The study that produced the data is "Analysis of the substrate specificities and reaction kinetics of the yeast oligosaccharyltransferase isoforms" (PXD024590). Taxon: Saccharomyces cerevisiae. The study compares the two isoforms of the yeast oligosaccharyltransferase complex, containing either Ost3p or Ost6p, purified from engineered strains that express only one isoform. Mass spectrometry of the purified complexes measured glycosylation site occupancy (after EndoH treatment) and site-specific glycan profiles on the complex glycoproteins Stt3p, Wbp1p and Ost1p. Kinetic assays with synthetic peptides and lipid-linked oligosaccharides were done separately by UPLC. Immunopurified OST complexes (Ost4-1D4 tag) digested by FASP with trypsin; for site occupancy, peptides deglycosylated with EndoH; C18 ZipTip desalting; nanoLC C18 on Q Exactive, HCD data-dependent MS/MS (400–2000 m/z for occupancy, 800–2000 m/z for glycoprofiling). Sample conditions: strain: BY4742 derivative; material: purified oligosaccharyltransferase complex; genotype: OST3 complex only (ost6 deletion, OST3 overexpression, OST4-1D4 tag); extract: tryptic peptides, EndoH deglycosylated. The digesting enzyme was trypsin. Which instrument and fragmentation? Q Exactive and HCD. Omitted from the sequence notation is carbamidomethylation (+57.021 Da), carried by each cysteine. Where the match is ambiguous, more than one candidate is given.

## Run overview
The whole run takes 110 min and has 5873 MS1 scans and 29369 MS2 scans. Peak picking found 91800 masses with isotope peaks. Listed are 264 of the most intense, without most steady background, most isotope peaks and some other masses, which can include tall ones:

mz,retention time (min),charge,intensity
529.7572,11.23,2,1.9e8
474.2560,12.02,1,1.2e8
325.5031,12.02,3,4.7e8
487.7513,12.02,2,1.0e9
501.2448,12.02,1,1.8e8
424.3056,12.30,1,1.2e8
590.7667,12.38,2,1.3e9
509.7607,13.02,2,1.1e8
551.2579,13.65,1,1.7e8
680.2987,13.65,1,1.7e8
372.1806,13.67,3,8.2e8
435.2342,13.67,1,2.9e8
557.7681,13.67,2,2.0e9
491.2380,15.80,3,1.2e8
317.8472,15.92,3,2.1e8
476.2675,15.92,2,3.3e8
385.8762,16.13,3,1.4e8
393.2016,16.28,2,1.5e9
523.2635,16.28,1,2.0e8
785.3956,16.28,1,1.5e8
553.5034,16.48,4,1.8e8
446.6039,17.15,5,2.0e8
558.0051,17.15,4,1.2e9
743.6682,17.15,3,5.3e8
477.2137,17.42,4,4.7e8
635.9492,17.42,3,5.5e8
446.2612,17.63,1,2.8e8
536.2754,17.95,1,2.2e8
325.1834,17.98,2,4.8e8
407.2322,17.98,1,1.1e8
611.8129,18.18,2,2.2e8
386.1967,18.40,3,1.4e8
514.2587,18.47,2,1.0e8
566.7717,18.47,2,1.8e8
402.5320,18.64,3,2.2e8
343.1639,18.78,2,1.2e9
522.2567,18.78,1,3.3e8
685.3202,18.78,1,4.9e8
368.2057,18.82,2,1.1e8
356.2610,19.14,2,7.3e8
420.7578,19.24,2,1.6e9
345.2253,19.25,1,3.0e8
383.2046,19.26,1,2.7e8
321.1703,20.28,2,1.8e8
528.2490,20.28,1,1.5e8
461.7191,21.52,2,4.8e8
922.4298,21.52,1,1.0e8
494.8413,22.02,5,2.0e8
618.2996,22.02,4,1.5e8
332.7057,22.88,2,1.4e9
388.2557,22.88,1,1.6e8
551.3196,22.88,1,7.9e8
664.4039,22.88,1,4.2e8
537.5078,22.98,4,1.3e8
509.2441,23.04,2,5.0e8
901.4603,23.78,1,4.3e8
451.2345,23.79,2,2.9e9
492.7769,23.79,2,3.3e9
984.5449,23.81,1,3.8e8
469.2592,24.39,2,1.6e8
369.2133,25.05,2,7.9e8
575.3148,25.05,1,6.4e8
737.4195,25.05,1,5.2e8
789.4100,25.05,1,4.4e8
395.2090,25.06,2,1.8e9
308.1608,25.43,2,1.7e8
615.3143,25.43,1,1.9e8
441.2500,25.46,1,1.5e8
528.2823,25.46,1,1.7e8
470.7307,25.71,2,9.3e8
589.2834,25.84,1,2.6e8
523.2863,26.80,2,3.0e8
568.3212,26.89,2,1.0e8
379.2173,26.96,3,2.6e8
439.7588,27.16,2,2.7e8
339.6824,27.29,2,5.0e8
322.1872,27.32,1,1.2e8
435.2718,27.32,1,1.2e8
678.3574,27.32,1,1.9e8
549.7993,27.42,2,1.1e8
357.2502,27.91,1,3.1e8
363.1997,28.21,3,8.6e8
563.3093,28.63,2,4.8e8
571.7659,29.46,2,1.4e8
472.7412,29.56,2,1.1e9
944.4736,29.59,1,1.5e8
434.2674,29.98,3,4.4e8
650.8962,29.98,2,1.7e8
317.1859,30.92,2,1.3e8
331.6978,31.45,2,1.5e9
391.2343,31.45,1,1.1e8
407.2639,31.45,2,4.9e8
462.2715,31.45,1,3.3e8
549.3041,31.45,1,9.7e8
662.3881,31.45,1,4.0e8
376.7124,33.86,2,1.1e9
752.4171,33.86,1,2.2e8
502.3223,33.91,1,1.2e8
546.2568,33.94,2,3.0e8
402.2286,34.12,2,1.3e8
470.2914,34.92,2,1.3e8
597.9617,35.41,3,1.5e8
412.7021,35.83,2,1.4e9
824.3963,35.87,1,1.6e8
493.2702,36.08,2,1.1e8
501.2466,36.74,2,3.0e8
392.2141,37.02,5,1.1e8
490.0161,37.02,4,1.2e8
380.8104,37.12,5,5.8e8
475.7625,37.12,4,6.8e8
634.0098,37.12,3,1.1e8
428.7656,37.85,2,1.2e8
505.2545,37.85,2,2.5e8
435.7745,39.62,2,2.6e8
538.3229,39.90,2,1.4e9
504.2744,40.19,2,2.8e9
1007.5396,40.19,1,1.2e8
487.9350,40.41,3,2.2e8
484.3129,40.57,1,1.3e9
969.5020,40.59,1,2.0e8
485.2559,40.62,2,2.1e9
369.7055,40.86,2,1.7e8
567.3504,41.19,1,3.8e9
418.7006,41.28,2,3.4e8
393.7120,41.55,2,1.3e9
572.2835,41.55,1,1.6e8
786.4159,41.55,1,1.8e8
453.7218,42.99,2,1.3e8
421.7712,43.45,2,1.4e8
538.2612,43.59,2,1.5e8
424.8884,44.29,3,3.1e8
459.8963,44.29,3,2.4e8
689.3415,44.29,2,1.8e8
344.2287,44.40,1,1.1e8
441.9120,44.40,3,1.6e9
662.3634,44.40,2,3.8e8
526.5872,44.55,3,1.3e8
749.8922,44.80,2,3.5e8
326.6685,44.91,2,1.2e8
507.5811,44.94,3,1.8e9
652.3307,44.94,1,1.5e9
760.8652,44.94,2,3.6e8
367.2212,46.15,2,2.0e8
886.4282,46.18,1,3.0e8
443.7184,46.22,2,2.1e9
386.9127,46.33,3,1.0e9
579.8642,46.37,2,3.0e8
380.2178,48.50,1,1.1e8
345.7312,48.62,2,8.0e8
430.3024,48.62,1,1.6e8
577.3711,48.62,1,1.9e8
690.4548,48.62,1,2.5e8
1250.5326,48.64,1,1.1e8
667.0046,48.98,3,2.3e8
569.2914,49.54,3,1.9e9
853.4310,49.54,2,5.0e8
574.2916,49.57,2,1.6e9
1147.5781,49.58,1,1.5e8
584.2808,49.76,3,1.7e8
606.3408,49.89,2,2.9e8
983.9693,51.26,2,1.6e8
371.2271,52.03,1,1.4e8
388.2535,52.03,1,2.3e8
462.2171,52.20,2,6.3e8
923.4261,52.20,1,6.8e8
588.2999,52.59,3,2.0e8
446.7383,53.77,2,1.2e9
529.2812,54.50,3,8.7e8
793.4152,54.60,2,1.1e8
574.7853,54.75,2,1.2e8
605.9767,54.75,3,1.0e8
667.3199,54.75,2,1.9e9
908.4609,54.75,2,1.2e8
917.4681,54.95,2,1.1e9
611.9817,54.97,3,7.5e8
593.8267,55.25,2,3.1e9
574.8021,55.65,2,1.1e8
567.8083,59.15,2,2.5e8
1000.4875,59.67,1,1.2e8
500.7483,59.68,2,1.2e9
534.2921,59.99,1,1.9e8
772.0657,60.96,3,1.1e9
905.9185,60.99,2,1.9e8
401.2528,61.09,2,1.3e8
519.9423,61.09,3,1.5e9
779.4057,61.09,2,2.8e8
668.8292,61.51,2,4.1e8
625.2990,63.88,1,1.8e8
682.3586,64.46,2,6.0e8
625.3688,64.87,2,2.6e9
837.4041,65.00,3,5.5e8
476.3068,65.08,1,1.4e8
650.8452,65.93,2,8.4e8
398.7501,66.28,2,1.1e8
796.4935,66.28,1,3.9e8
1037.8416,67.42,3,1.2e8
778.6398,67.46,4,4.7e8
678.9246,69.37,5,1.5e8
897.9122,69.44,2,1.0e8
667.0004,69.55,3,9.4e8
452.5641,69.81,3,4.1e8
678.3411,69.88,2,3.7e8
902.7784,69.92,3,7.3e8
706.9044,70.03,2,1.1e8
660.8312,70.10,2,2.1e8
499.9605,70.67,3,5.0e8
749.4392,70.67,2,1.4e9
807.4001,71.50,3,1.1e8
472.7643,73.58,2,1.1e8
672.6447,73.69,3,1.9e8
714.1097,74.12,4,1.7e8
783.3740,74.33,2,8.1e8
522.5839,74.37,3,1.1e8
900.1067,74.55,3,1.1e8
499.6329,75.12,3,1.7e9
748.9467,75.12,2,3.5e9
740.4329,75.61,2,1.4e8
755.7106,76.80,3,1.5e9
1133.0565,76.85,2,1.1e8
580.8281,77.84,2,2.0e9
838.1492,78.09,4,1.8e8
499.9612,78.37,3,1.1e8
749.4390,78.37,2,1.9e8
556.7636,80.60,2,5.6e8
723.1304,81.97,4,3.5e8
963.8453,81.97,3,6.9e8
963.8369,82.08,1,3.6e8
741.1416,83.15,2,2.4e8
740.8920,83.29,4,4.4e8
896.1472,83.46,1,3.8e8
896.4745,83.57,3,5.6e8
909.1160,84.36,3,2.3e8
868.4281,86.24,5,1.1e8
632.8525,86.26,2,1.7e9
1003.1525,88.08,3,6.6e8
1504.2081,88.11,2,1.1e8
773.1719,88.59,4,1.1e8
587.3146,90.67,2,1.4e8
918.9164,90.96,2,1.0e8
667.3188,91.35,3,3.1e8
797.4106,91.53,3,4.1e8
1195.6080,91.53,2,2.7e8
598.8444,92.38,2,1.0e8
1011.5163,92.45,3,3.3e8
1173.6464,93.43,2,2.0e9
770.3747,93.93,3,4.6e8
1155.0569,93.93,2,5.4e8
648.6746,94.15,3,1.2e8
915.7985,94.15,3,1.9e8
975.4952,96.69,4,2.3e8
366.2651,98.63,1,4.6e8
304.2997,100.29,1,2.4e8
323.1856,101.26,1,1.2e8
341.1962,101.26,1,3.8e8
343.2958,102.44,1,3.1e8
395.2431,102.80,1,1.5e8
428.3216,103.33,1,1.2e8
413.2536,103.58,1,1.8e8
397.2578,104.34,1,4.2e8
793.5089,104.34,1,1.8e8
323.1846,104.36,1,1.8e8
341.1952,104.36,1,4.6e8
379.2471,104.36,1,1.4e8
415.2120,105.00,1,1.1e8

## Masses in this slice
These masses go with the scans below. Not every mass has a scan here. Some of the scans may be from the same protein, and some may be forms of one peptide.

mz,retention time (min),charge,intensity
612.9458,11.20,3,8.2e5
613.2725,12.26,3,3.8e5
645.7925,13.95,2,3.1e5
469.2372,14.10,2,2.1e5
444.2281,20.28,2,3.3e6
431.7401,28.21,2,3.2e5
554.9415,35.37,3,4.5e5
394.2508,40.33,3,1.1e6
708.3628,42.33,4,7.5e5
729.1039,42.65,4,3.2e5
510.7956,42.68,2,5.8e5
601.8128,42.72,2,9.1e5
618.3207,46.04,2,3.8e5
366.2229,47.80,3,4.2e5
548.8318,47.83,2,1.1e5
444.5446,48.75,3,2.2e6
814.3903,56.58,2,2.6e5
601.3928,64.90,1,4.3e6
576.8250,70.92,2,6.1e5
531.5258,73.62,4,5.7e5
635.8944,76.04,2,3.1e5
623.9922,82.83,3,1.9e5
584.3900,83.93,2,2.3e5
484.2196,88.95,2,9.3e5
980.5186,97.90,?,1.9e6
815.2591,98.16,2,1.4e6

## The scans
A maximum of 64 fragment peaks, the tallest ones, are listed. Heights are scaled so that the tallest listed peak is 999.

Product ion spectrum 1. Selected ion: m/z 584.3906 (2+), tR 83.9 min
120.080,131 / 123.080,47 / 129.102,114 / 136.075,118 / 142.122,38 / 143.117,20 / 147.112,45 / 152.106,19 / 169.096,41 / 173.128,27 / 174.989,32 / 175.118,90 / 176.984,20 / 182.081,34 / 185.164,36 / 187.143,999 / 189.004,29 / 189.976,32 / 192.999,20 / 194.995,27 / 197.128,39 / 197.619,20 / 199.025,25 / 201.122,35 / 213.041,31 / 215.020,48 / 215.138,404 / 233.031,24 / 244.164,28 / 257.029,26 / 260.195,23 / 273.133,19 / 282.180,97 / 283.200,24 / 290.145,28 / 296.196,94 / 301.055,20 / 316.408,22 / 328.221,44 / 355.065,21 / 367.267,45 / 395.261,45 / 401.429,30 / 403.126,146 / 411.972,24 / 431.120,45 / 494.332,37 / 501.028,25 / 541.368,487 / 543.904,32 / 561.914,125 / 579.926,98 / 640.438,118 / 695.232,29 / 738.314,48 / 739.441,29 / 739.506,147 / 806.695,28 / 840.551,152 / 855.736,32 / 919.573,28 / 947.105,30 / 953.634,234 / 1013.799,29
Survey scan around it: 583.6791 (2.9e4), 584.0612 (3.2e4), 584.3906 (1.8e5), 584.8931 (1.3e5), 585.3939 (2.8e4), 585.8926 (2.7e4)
Assignments:
y1-H2O+	129.102
y1+	147.112
PA internal	169.096
TV-CO internal	173.128
a2+	187.143
b2-H2O+	197.128
TV internal	201.122
b2+	215.138
y2+	260.195
PAL internal	282.180
VVP internal	296.196
b3+	328.221
PALI internal	395.261
y5+	541.368
y6+	640.438
y7+	739.506
y8+	840.551
y9+	953.634
Ranking:
1. TILTVVPALIK - secure
From: U3 small nucleolar RNA-associated protein 10 (UTP10, P42945)

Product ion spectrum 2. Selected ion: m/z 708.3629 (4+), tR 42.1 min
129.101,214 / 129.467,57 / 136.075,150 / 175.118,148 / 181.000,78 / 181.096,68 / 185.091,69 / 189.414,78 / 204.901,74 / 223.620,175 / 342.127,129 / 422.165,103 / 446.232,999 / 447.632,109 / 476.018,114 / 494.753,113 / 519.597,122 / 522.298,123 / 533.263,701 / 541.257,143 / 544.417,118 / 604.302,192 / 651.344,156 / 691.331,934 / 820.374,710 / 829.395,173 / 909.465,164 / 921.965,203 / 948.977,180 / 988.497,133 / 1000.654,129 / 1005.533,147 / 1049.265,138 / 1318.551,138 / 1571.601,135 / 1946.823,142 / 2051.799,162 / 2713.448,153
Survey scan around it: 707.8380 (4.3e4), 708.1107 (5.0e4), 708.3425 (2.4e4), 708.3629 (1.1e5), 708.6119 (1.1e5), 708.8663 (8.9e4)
Assignments:
y1+	175.118
SP internal	185.091
y4++	223.620
PED internal	342.127
y4+	446.232
b10++	494.753
y5+	533.263
y6+	604.302
y7+	691.331
y8+	820.374
b19++	948.977
b10+	988.497
Ranking:
1. KQTATSIGNSPVTAKPEDAIESASPSSR with an M+1 precursor - probable
From: Multicopy suppressor of SEC21 protein 28 (MST28, P39552) (or a close relative)

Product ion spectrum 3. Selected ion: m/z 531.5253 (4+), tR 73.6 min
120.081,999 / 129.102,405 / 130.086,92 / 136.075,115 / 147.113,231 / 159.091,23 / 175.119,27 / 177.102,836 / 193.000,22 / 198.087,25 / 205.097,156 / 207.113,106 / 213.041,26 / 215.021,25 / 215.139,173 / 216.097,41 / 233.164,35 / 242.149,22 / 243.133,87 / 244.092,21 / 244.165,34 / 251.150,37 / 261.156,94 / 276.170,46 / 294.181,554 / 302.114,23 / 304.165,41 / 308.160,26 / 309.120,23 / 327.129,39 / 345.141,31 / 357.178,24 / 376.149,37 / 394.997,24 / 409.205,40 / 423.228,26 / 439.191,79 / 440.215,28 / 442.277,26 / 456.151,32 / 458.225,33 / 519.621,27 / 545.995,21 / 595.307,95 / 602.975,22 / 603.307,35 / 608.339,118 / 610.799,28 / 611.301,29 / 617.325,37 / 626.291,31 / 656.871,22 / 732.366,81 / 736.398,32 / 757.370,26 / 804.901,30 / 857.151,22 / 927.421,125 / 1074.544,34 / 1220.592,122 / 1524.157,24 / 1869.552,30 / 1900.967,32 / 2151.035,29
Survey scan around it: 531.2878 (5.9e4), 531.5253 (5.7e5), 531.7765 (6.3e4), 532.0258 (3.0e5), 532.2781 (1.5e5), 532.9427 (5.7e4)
Assignments:
imm F	120.081
y1-H2O+	129.102
y1-NH3+	130.086
imm Y	136.075
y1+	147.113
a2+	177.102
NT-H2O internal	198.087
b2+	205.097
TL internal	215.139
NT internal	216.097
LE internal	243.133
EN internal	244.092
LH internal	251.150
y2-H2O+	276.170
y2+	294.181
ENT-H2O internal	327.129
ENT internal	345.141
LEN internal	357.178
PYD internal	376.149
y3+	409.205
y7++	423.228
HSVD internal	439.191
LENT internal	458.225
y5+	595.307
y10++	610.799
y10++ iso1	611.301
PYDLH internal	626.291
y6+	732.366
y10+	1220.592
y16-H2O+	1900.967
Ranking:
1. GFLENTLKPYDLHSVDFK - probable
From: Protein SLM4 (SLM4, P38247)

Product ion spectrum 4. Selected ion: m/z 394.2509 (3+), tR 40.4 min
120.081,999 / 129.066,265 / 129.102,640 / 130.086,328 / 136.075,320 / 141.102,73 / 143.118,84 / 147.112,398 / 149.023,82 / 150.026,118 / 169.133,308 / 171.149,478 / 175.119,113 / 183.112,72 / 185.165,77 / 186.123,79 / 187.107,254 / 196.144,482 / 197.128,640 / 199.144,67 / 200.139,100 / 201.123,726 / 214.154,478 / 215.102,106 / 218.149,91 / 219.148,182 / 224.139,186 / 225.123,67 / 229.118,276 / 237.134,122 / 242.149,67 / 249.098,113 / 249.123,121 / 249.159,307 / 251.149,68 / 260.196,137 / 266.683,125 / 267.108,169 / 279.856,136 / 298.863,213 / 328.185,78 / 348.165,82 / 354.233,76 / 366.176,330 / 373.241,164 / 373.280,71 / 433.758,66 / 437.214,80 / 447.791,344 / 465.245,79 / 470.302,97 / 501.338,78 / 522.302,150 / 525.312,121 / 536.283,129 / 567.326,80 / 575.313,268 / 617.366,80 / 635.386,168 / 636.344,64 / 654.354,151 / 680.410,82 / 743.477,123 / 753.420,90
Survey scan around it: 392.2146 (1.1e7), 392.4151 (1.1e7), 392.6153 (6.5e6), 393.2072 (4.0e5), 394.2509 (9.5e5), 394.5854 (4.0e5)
Assignments: no ion series assigned
Ranking: unknown

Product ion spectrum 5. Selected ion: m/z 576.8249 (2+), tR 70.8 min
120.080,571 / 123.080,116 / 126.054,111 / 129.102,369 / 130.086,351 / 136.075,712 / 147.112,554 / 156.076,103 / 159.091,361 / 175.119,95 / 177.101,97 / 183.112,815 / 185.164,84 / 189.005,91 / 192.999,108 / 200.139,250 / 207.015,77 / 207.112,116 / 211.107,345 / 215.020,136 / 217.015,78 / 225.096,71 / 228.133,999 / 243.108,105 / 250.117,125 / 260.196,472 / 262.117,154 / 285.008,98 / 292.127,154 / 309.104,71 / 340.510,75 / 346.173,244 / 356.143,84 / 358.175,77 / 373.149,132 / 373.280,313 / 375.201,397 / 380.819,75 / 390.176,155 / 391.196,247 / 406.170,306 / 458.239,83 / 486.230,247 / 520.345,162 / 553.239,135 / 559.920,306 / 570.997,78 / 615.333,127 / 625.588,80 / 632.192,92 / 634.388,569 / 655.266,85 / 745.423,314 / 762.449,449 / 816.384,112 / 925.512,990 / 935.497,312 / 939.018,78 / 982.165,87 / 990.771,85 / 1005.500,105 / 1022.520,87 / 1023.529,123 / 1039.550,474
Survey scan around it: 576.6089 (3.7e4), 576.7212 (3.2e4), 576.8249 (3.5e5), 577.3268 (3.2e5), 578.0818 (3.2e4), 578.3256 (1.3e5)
Assignments:
imm F	120.080
y1-H2O+	129.102
y1-NH3+	130.086
imm Y	136.075
y1+	147.112
a2+	200.139
b2-NH3+	211.107
b2+	228.133
QN internal	243.108
y2+	260.196
NF internal	262.117
YQ internal	292.127
y3+	373.280
NFL internal	375.201
QNF internal	390.176
b3+	391.196
NYQ internal	406.170
y4+	520.345
YQNF internal	553.239
y5+	634.388
y6-NH3+	745.423
y6+	762.449
y7+	925.512
y8-NH3+	1022.520
y8+	1039.550
Ranking:
1. LNYQNFLLK - secure
From: Multicopy suppressor of SEC21 protein 28 (MST28, P39552)

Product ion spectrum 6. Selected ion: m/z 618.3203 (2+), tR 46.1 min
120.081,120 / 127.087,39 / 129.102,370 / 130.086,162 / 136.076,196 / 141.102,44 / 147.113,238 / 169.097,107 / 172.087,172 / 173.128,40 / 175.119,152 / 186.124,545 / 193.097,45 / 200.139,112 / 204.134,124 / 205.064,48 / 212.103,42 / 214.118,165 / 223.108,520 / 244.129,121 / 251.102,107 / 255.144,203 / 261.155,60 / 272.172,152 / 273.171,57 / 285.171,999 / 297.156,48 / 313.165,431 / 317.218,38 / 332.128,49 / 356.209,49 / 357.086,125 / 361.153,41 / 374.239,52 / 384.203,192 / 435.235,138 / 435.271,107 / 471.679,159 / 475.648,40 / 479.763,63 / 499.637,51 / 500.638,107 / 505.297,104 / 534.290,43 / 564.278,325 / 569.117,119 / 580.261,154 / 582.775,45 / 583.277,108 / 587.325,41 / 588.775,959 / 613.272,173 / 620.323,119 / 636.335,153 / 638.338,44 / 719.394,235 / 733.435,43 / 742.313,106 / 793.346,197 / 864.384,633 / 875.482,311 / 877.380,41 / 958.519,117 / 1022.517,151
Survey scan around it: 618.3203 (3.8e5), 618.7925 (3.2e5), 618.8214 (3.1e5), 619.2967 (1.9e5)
Assignments:
y1-H2O+	129.102
y1-NH3+	130.086
y1+	147.113
a2+	186.124
y2+	204.134
b2+	214.118
b3-CH4SO+	297.156
y3+	317.218
b3+	361.153
y5+	505.297
y6+	620.323
y7+	719.394
y9+	875.482
y10-CH4SO+	958.519
y10+	1022.517
Ranking:
1. NVM(+15.99)GVVDSTLGK - secure
From: Transcriptional repressor OPI1 (OPI1, P21957)

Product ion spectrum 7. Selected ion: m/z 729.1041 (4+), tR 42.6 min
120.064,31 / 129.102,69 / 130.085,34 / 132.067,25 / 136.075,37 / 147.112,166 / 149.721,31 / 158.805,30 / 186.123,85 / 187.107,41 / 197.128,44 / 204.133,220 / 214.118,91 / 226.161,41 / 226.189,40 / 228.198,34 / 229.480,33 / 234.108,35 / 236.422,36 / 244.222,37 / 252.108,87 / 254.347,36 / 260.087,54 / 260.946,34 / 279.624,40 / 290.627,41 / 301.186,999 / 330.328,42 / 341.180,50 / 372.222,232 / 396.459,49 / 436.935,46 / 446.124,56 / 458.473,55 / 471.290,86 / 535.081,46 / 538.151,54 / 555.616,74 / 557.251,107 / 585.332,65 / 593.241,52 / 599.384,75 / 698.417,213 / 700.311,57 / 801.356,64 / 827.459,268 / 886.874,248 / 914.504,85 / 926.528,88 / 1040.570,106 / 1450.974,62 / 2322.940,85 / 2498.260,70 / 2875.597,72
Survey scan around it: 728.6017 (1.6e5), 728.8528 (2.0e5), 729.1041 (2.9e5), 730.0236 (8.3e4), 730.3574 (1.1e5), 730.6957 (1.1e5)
Assignments: no ion series assigned
Ranking: not identified

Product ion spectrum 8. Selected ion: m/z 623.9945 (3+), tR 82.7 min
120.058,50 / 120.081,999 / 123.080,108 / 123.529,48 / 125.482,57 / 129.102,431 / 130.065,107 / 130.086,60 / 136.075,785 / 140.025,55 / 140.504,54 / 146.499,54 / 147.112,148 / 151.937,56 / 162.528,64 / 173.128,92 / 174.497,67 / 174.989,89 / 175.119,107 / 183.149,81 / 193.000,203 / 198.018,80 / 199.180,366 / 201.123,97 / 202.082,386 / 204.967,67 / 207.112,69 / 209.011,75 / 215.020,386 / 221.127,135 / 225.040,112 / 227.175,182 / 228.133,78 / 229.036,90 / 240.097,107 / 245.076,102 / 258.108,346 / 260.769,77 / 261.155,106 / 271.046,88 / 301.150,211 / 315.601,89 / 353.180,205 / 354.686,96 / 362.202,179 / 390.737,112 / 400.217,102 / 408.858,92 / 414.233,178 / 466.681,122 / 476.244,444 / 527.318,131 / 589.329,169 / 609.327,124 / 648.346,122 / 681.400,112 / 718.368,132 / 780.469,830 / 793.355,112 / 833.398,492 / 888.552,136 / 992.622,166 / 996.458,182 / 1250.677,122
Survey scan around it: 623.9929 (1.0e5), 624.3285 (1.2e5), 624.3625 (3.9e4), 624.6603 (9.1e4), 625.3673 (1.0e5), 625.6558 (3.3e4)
Assignments:
imm F	120.081
y1-H2O+	129.102
y1-NH3+	130.086
imm Y	136.075
y1+	147.112
a2+	199.180
b2+	227.175
y2+	261.155
SNV internal	301.150
y3+	362.202
SNVV internal	400.217
ISNV internal	414.233
y4+	476.244
b5+	527.318
y5+	589.329
y6+	718.368
y7+	833.398
y8+	996.458
Ranking:
1. IISNVVTFYDEINTNK - secure
From: Transcriptional repressor OPI1 (OPI1, P21957)

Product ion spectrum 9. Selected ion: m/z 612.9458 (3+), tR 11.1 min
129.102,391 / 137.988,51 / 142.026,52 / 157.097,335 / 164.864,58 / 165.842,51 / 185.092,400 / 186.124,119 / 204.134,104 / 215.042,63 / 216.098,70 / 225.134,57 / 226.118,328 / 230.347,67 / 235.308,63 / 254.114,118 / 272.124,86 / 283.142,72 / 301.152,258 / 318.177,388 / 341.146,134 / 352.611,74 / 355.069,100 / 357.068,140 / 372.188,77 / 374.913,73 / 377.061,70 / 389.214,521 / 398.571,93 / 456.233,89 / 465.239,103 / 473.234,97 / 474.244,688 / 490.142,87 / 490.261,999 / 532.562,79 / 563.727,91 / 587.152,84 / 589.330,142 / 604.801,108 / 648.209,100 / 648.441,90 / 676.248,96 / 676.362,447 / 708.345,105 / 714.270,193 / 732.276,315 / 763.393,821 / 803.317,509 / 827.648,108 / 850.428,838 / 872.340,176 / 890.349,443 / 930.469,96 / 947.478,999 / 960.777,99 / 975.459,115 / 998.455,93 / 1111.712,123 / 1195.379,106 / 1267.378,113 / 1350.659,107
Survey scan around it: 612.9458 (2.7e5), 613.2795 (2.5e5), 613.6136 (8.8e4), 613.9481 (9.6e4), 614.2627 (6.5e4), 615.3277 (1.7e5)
Assignments:
y1-H2O+	129.102
SP-CO internal	157.097
SP internal	185.092
y2-H2O+	186.124
y2+	204.134
b2-H2O+	225.134
b2-NH3+	226.118
SPS-H2O internal	254.114
SPS internal	272.124
y3-NH3+	301.152
y3+	318.177
b3-NH3+	341.146
y4-NH3+	372.188
y4+	389.214
y10-H2O++	465.239
y5-NH3+	473.234
y10++	474.244
y5+	490.261
y6+	589.330
y7+	676.362
b7-H2O+	714.270
b7+	732.276
y8+	763.393
b8+	803.317
y9+	850.428
b9-H2O+	872.340
b9+	890.349
y10+	947.478
Ranking:
1. NKDGDDSASPSSSVTANGK - secure
From: Transcriptional repressor OPI1 (OPI1, P21957)

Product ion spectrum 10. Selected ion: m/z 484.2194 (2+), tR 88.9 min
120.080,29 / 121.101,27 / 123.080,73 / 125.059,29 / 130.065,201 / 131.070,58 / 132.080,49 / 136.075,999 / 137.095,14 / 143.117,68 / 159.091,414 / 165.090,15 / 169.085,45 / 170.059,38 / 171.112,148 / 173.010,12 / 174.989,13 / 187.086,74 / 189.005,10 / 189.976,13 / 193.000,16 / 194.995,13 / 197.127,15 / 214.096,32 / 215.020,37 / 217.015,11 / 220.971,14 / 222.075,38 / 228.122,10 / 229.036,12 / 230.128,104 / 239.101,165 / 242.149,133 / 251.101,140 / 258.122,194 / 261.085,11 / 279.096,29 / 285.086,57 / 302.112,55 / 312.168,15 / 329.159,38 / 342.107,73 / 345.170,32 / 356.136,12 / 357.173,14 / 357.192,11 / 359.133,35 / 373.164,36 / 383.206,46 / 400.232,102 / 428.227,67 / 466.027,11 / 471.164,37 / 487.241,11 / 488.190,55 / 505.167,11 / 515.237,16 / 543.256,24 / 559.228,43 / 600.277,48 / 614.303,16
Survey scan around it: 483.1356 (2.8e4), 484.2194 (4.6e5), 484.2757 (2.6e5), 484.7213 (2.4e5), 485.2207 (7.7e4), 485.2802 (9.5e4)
Assignments: no ion series assigned
Ranking: not identified

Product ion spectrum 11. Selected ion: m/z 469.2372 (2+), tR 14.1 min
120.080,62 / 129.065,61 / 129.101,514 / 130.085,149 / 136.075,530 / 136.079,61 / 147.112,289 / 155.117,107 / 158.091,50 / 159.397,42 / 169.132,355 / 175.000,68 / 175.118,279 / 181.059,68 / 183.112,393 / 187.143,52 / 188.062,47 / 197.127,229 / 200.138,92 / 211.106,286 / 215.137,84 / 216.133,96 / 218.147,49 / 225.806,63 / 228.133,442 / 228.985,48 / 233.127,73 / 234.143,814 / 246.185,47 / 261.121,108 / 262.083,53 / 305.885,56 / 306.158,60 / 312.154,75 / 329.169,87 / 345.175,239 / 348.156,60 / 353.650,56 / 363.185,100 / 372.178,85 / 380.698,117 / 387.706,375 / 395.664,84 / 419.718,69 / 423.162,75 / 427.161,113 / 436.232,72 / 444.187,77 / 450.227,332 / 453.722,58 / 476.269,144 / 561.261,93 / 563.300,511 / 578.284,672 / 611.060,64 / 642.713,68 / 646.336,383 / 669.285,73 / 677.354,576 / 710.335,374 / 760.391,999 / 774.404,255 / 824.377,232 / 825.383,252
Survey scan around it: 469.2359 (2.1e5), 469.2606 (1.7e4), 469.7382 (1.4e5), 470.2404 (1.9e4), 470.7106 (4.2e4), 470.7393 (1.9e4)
Assignments:
y1-H2O+	129.101
y1-NH3+	130.085
y1+	147.112
a2+	200.138
b2-NH3+	211.106
y2-H2O+	216.133
b2+	228.133
y2+	234.143
y3-H2O+	345.175
M(+15.99)SI internal	348.156
y3+	363.185
b4-H2O+	444.187
y4+	476.269
y5+	563.300
y6-CH4SO+	646.336
y6+	710.335
y7+	824.377
Ranking:
1. LNM(+15.99)SIESK - secure
From: Transcriptional repressor OPI1 (OPI1, P21957)

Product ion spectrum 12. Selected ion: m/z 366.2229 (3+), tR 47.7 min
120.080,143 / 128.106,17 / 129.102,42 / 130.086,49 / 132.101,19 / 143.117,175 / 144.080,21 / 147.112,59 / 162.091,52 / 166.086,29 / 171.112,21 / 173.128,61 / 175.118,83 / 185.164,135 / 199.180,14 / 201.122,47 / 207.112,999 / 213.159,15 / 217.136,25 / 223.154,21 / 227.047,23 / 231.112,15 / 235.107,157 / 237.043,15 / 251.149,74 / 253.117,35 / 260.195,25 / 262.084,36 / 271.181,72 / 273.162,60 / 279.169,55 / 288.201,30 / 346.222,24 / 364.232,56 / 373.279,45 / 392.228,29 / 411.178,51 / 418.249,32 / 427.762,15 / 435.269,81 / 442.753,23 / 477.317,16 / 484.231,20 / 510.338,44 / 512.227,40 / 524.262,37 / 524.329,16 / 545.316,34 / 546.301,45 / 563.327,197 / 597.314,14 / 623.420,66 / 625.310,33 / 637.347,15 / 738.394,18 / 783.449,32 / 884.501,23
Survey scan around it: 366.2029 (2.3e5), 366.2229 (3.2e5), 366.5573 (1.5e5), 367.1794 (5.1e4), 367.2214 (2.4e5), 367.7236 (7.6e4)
Assignments:
y1-H2O+	129.102
y1-NH3+	130.086
y1+	147.112
a2+	185.164
b2+	213.159
y2+	260.195
y3+	373.279
y6++	392.228
y7++	442.753
y4+	510.338
y5+	623.420
y6+	783.449
y7+	884.501
Ranking:
1. LVTCLHLLK - secure
From: Transcriptional repressor OPI1 (OPI1, P21957)

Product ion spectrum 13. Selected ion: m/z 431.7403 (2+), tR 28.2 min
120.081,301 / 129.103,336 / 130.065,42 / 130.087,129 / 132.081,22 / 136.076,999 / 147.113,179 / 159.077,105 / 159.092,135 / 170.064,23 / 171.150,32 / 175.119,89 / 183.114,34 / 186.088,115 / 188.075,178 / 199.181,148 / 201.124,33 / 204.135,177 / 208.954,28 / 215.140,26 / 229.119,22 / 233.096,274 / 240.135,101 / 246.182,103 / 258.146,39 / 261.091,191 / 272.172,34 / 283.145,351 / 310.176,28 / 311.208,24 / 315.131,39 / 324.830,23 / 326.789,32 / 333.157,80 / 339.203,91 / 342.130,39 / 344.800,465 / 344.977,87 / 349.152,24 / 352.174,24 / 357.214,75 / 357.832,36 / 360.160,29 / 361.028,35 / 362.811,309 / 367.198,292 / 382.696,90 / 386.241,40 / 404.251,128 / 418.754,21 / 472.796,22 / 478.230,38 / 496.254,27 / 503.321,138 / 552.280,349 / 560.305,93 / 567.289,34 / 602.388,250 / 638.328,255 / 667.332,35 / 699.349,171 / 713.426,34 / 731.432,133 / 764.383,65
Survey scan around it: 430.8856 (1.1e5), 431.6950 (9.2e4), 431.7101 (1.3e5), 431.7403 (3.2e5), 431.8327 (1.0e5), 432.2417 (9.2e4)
Assignments:
y1-H2O+	129.103
y1-NH3+	130.087
y1+	147.113
a2+	233.096
VGT-H2O internal	240.135
y2+	246.182
VGT internal	258.146
b2+	261.091
y7-H2O++	357.214
b3+	360.160
y4-H2O+	386.241
y4+	404.251
y5+	503.321
y6+	602.388
y7-H2O+	713.426
y7+	731.432
Ranking:
1. MEVVGTVK - secure
From: Transcriptional repressor OPI1 (OPI1, P21957)

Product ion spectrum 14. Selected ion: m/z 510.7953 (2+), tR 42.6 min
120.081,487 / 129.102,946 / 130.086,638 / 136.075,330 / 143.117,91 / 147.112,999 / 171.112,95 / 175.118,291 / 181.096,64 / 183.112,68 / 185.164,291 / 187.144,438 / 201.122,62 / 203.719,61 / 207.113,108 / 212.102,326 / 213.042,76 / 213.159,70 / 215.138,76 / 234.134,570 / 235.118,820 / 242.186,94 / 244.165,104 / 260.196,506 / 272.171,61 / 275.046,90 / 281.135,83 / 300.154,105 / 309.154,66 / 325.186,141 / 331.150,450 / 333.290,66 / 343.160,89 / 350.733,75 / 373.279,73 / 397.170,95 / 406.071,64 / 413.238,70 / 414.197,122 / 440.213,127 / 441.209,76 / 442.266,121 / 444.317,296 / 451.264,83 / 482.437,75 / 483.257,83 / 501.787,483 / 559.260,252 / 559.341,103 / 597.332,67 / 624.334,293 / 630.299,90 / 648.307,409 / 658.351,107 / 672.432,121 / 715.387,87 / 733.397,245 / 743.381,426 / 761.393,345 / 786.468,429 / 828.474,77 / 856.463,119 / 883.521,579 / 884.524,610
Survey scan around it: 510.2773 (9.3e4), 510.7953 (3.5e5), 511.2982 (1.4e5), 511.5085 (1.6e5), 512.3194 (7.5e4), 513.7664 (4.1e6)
Assignments:
y1-H2O+	129.102
y1-NH3+	130.086
y1+	147.112
PN internal	212.102
b2+	235.118
y2-H2O+	242.186
y2+	260.196
IDA internal	300.154
PNI internal	325.186
b3-H2O+	331.150
NID internal	343.160
y3+	373.279
IDAL internal	413.238
NIDA internal	414.197
PNID internal	440.213
y8++	442.266
y4+	444.317
parent-H2O++	501.787
b5-H2O+	559.260
y5+	559.341
PNIDAL internal	624.334
b6-H2O+	630.299
b6+	648.307
y6+	672.432
a7+	733.397
b7-H2O+	743.381
b7+	761.393
y7+	786.468
b8-H2O+	856.463
y8+	883.521
y8+ iso1	884.524
Ranking:
1. HPNIDALLK - secure
From: Multicopy suppressor of SEC21 protein 28 (MST28, P39552) (or a close relative)

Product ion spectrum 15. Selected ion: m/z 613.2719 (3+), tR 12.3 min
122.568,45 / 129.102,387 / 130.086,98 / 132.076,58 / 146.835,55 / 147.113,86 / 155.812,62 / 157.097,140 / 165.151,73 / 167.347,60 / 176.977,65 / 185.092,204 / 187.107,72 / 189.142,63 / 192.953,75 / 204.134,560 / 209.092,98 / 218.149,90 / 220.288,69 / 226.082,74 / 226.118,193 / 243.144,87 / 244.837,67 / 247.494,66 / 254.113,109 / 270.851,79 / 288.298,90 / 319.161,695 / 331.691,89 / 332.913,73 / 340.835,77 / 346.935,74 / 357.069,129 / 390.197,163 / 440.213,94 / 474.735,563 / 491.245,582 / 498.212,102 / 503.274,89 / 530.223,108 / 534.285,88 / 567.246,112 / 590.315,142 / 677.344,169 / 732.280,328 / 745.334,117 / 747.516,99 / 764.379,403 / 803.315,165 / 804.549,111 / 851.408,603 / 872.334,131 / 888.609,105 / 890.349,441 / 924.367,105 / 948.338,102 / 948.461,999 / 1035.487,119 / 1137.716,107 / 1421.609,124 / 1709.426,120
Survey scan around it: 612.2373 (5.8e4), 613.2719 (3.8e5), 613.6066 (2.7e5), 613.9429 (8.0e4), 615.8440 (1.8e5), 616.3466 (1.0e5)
Relative to scan 9, the neutral mass is about 0.98 Da heavier. Recurring here: scan 9's b7+, b8+, b9+ and y2+. Moved by the same mass: scan 9's y3+ to 319.161, y4+ to 390.197, y5+ to 491.245, y6+ to 590.315, y7+ to 677.344.
Assignments:
y1-H2O+	129.102
y1-NH3+	130.086
y1+	147.113
SP-CO internal	157.097
SP internal	185.092
y2-NH3+	187.107
y2+	204.134
b2-NH3+	226.118
b2+	243.144
y3+	319.161
y4+	390.197
y10++	474.735
y5+	491.245
b5+	530.223
y6+	590.315
y7+	677.344
b7+	732.280
y8+	764.379
b8+	803.315
y9+	851.408
b9-H2O+	872.334
b9+	890.349
y10+	948.461
y11+	1035.487
Ranking:
1. NKDGDDSASPSSSVTAN(+0.98)GK - secure
From: Transcriptional repressor OPI1 (OPI1, P21957)

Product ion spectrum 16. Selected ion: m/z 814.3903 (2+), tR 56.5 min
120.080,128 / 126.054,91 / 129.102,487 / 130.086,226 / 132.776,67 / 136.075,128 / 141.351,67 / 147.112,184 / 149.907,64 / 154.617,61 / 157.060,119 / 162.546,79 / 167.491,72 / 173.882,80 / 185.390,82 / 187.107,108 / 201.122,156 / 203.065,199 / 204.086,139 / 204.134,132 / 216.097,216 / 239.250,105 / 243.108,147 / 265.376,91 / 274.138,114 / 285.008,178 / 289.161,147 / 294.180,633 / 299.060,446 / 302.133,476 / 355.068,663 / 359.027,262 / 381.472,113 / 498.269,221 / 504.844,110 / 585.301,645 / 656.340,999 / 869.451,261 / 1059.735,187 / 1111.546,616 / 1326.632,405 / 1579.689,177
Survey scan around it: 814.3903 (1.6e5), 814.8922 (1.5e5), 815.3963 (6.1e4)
Assignments:
imm F	120.080
y1-H2O+	129.102
y1-NH3+	130.086
y1+	147.112
VS internal	187.107
b2+	203.065
SQ internal	216.097
QN internal	243.108
a3+	274.138
y2+	294.180
b3+	302.133
y4+	498.269
y5+	585.301
y6+	656.340
y8+	869.451
y10+	1111.546
y12+	1326.632
Ranking:
1. SDVSQNQNVASGFFK - secure
From: Serine/threonine-protein kinase KSP1 (KSP1, P38691)

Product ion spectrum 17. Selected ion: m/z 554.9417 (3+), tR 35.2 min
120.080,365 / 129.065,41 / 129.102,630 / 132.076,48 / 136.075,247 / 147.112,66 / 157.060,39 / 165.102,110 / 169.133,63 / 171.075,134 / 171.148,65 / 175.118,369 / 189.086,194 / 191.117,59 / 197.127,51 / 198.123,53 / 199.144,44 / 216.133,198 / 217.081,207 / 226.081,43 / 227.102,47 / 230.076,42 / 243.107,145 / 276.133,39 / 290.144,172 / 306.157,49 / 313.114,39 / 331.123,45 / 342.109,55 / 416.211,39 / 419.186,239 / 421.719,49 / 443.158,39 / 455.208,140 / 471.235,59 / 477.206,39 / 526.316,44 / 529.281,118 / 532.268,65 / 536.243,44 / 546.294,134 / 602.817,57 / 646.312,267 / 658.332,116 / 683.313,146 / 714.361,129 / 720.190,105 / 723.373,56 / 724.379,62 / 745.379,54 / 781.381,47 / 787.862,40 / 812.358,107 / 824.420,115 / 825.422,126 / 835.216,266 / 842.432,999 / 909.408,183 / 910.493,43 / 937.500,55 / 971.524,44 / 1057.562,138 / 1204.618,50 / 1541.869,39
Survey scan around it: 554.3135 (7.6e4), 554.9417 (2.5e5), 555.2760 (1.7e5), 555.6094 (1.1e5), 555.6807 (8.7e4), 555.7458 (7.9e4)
Assignments:
imm F	120.080
PV-CO internal	169.133
y1+	175.118
a2+	189.086
PV internal	197.127
SK-H2O internal	198.123
SK internal	216.133
b2+	217.081
DN internal	230.076
NQ internal	243.107
QF internal	276.133
y2+	290.144
b3-H2O+	313.114
b3+	331.123
y3+	419.186
y7++	421.719
NQFS internal	477.206
y9++	529.281
y4+	532.268
y10++	602.817
y5+	646.312
y11-NH3++	658.332
y6+	745.379
y13++	781.381
y7-H2O+	824.420
y7+	842.432
y9+	1057.562
y10+	1204.618
Ranking:
1. TDNQFSKPVNIEDR - secure
From: Serine/threonine-protein kinase KSP1 (KSP1, P38691)

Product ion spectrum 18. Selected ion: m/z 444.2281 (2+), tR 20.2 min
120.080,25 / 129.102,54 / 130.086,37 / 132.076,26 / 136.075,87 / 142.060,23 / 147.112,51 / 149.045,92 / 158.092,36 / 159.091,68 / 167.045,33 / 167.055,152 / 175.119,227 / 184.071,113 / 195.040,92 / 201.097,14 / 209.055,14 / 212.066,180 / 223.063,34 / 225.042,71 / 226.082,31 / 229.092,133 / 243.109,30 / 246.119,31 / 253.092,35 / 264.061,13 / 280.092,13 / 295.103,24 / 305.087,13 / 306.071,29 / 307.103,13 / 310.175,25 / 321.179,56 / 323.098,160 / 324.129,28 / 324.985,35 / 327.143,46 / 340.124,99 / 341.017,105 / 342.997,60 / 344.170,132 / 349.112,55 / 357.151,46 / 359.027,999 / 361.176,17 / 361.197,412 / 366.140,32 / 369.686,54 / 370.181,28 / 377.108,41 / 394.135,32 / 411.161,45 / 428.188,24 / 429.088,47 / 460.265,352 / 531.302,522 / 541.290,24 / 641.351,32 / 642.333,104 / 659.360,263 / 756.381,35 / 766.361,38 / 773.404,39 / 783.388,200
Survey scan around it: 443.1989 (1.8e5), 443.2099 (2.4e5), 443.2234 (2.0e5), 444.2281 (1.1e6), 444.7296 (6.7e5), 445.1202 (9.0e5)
Assignments:
y1-NH3+	158.092
imm W	159.091
y1+	175.119
a2+	201.097
b2-NH3+	212.066
b2+	229.092
NQ internal	243.109
b3-NH3+	340.124
y2-NH3+	344.170
b3+	357.151
y2+	361.197
b4-NH3+	411.161
b4+	428.188
y3+	460.265
y4+	531.302
y5-NH3+	642.333
y5+	659.360
y6-NH3+	756.381
y6+	773.404
Ranking:
1. NNQAVWR - secure
From: V-type proton ATPase subunit e (VMA9, Q3E7B6)

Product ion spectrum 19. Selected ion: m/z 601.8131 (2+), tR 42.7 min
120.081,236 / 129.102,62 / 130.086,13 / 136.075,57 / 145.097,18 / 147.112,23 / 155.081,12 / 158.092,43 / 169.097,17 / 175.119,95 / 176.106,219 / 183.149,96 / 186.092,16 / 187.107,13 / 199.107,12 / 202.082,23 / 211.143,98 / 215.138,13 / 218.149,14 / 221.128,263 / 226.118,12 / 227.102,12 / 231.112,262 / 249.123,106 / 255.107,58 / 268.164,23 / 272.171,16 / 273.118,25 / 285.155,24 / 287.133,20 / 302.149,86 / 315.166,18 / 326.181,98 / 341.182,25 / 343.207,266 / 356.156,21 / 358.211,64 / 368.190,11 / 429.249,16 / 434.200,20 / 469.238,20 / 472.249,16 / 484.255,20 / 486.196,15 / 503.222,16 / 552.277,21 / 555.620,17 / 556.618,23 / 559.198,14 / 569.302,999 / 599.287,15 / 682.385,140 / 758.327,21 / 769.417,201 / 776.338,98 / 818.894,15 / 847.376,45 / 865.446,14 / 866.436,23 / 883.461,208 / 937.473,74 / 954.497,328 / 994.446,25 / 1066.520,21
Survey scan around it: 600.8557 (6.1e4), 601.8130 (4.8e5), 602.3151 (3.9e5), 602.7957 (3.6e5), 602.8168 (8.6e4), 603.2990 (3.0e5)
Assignments:
imm F	120.081
y1-NH3+	158.092
PA internal	169.097
y1+	175.119
LP-CO internal	183.149
PE-CO internal	199.107
NS internal	202.082
LP internal	211.143
a2+	221.128
PE internal	227.102
b2-H2O+	231.112
b2+	249.123
ANS-H2O internal	255.107
ANS internal	273.118
y5++	285.155
TAN internal	287.133
b3-H2O+	302.149
NSL internal	315.166
y3-NH3+	326.181
y3+	343.207
b4+	434.200
y9-NH3++	469.238
y4+	472.249
b5-H2O+	503.222
y5-NH3+	552.277
y5+	569.302
y6+	682.385
y7+	769.417
y8-H2O+	865.446
y8-NH3+	866.436
y8+	883.461
y9-NH3+	937.473
y9+	954.497
Ranking:
1. FTANSLPEPAR - secure
From: Transcriptional repressor OPI1 (OPI1, P21957)

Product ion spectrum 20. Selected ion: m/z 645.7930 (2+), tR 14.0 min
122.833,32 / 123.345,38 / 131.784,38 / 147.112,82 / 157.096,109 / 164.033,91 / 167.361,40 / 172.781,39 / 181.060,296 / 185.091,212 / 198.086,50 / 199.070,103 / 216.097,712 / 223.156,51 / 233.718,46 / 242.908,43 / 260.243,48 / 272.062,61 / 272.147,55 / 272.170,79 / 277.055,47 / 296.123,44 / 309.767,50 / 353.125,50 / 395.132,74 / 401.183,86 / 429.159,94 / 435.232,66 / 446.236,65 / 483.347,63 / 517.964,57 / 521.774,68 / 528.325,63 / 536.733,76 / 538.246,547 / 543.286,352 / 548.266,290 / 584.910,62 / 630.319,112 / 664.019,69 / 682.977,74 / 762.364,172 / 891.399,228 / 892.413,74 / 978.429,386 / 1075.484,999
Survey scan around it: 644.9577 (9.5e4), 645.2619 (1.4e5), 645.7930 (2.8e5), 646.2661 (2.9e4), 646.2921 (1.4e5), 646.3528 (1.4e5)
Assignments:
y1+	147.112
PS-CO internal	157.096
PS internal	185.091
b2-H2O+	198.086
b2-NH3+	199.070
b2+	216.097
b3-NH3+	296.123
PSED internal	429.159
y10++	538.246
y5+	548.266
y7+	762.364
y8+	891.399
y9+	978.429
y10+	1075.484
Ranking:
1. SQPSEDVSQADK - secure
From: Transcriptional repressor OPI1 (OPI1, P21957)

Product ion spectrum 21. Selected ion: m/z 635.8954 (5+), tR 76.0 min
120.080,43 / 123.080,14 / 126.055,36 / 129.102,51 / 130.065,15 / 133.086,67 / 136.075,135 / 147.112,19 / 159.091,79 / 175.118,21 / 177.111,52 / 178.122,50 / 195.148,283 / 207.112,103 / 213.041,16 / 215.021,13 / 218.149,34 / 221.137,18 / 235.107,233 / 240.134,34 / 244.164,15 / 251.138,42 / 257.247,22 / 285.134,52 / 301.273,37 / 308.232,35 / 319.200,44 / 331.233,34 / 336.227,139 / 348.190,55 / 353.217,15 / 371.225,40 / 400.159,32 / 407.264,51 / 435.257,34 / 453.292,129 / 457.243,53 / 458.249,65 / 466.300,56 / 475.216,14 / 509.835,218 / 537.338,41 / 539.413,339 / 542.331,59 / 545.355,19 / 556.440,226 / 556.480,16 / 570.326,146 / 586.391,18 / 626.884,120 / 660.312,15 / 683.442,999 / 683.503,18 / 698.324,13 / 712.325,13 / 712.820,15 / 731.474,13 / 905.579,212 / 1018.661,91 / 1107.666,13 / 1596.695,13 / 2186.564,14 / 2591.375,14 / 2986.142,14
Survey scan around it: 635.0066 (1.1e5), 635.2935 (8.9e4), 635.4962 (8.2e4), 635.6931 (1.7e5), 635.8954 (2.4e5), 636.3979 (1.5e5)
Assignments: no ion series assigned
Ranking: unassigned

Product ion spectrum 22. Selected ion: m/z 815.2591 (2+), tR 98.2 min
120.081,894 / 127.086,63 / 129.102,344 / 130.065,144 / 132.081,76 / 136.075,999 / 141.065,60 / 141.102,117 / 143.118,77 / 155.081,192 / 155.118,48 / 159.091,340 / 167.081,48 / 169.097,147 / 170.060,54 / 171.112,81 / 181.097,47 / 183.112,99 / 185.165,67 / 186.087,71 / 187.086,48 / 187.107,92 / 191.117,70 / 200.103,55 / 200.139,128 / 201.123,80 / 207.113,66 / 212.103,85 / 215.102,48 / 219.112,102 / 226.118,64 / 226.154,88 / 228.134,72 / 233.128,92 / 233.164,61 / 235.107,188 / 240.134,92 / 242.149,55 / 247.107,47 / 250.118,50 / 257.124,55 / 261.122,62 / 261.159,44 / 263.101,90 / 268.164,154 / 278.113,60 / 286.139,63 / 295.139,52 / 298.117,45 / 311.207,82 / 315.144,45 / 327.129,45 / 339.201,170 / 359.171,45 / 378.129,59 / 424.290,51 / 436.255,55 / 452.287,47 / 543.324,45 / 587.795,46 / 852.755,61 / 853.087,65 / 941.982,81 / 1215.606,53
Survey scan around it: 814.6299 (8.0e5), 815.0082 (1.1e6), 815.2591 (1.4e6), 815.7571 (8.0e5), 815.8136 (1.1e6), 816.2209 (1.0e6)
Assignments: no ion series assigned
Ranking: no peptide assigned

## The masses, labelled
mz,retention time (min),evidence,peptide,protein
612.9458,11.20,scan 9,NKDGDDSASPSSSVTANGK,OPI1
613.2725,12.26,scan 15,NKDGDDSASPSSSVTAN(+0.98)GK,OPI1
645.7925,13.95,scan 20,SQPSEDVSQADK,OPI1
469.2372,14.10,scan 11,LNM(+15.99)SIESK,OPI1
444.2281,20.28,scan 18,NNQAVWR,VMA9
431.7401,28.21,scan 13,MEVVGTVK,OPI1
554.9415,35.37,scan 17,TDNQFSKPVNIEDR,KSP1
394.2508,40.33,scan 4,not assigned,-
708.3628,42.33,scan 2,KQTATSIGNSPVTAKPEDAIESASPSSR with an M+1 precursor,MST28 (or a close relative)
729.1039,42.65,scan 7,not assigned,-
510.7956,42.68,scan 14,HPNIDALLK,MST28 (or a close relative)
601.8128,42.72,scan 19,FTANSLPEPAR,OPI1
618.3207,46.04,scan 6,NVM(+15.99)GVVDSTLGK,OPI1
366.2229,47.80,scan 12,LVTCLHLLK,OPI1
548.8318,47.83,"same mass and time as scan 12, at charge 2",LVTCLHLLK,OPI1
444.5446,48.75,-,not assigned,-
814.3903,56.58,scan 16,SDVSQNQNVASGFFK,KSP1
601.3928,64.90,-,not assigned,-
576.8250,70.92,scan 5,LNYQNFLLK,MST28
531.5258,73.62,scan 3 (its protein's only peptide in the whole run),GFLENTLKPYDLHSVDFK,SLM4 (rests on one peptide)
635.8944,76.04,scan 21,not assigned,-
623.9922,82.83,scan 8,IISNVVTFYDEINTNK,OPI1
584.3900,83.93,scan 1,TILTVVPALIK,UTP10
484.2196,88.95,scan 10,not assigned,-
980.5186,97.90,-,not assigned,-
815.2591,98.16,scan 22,not assigned,-

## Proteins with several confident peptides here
- Scans 2, 5 and 14: 3 peptides of Multicopy suppressor of SEC21 protein 28 (MST28, P39552). These scans cover residues 170-206 and 223-231 of its 234 residues. 2 of the peptides could also come from a close relative.
- Scans 6, 8, 9, 11, 12, 13, 15, 19 and 20: 8 peptides of Transcriptional repressor OPI1 (OPI1, P21957). These scans cover residues 31-42, 63-78, 129-136, 139-147, 219-226, 235-245, 313-331 and 345-356 of its 404 residues.
- Scans 16 and 17: 2 peptides of Serine/threonine-protein kinase KSP1 (KSP1, P38691). These scans cover residues 416-430 and 471-484 of its 1029 residues.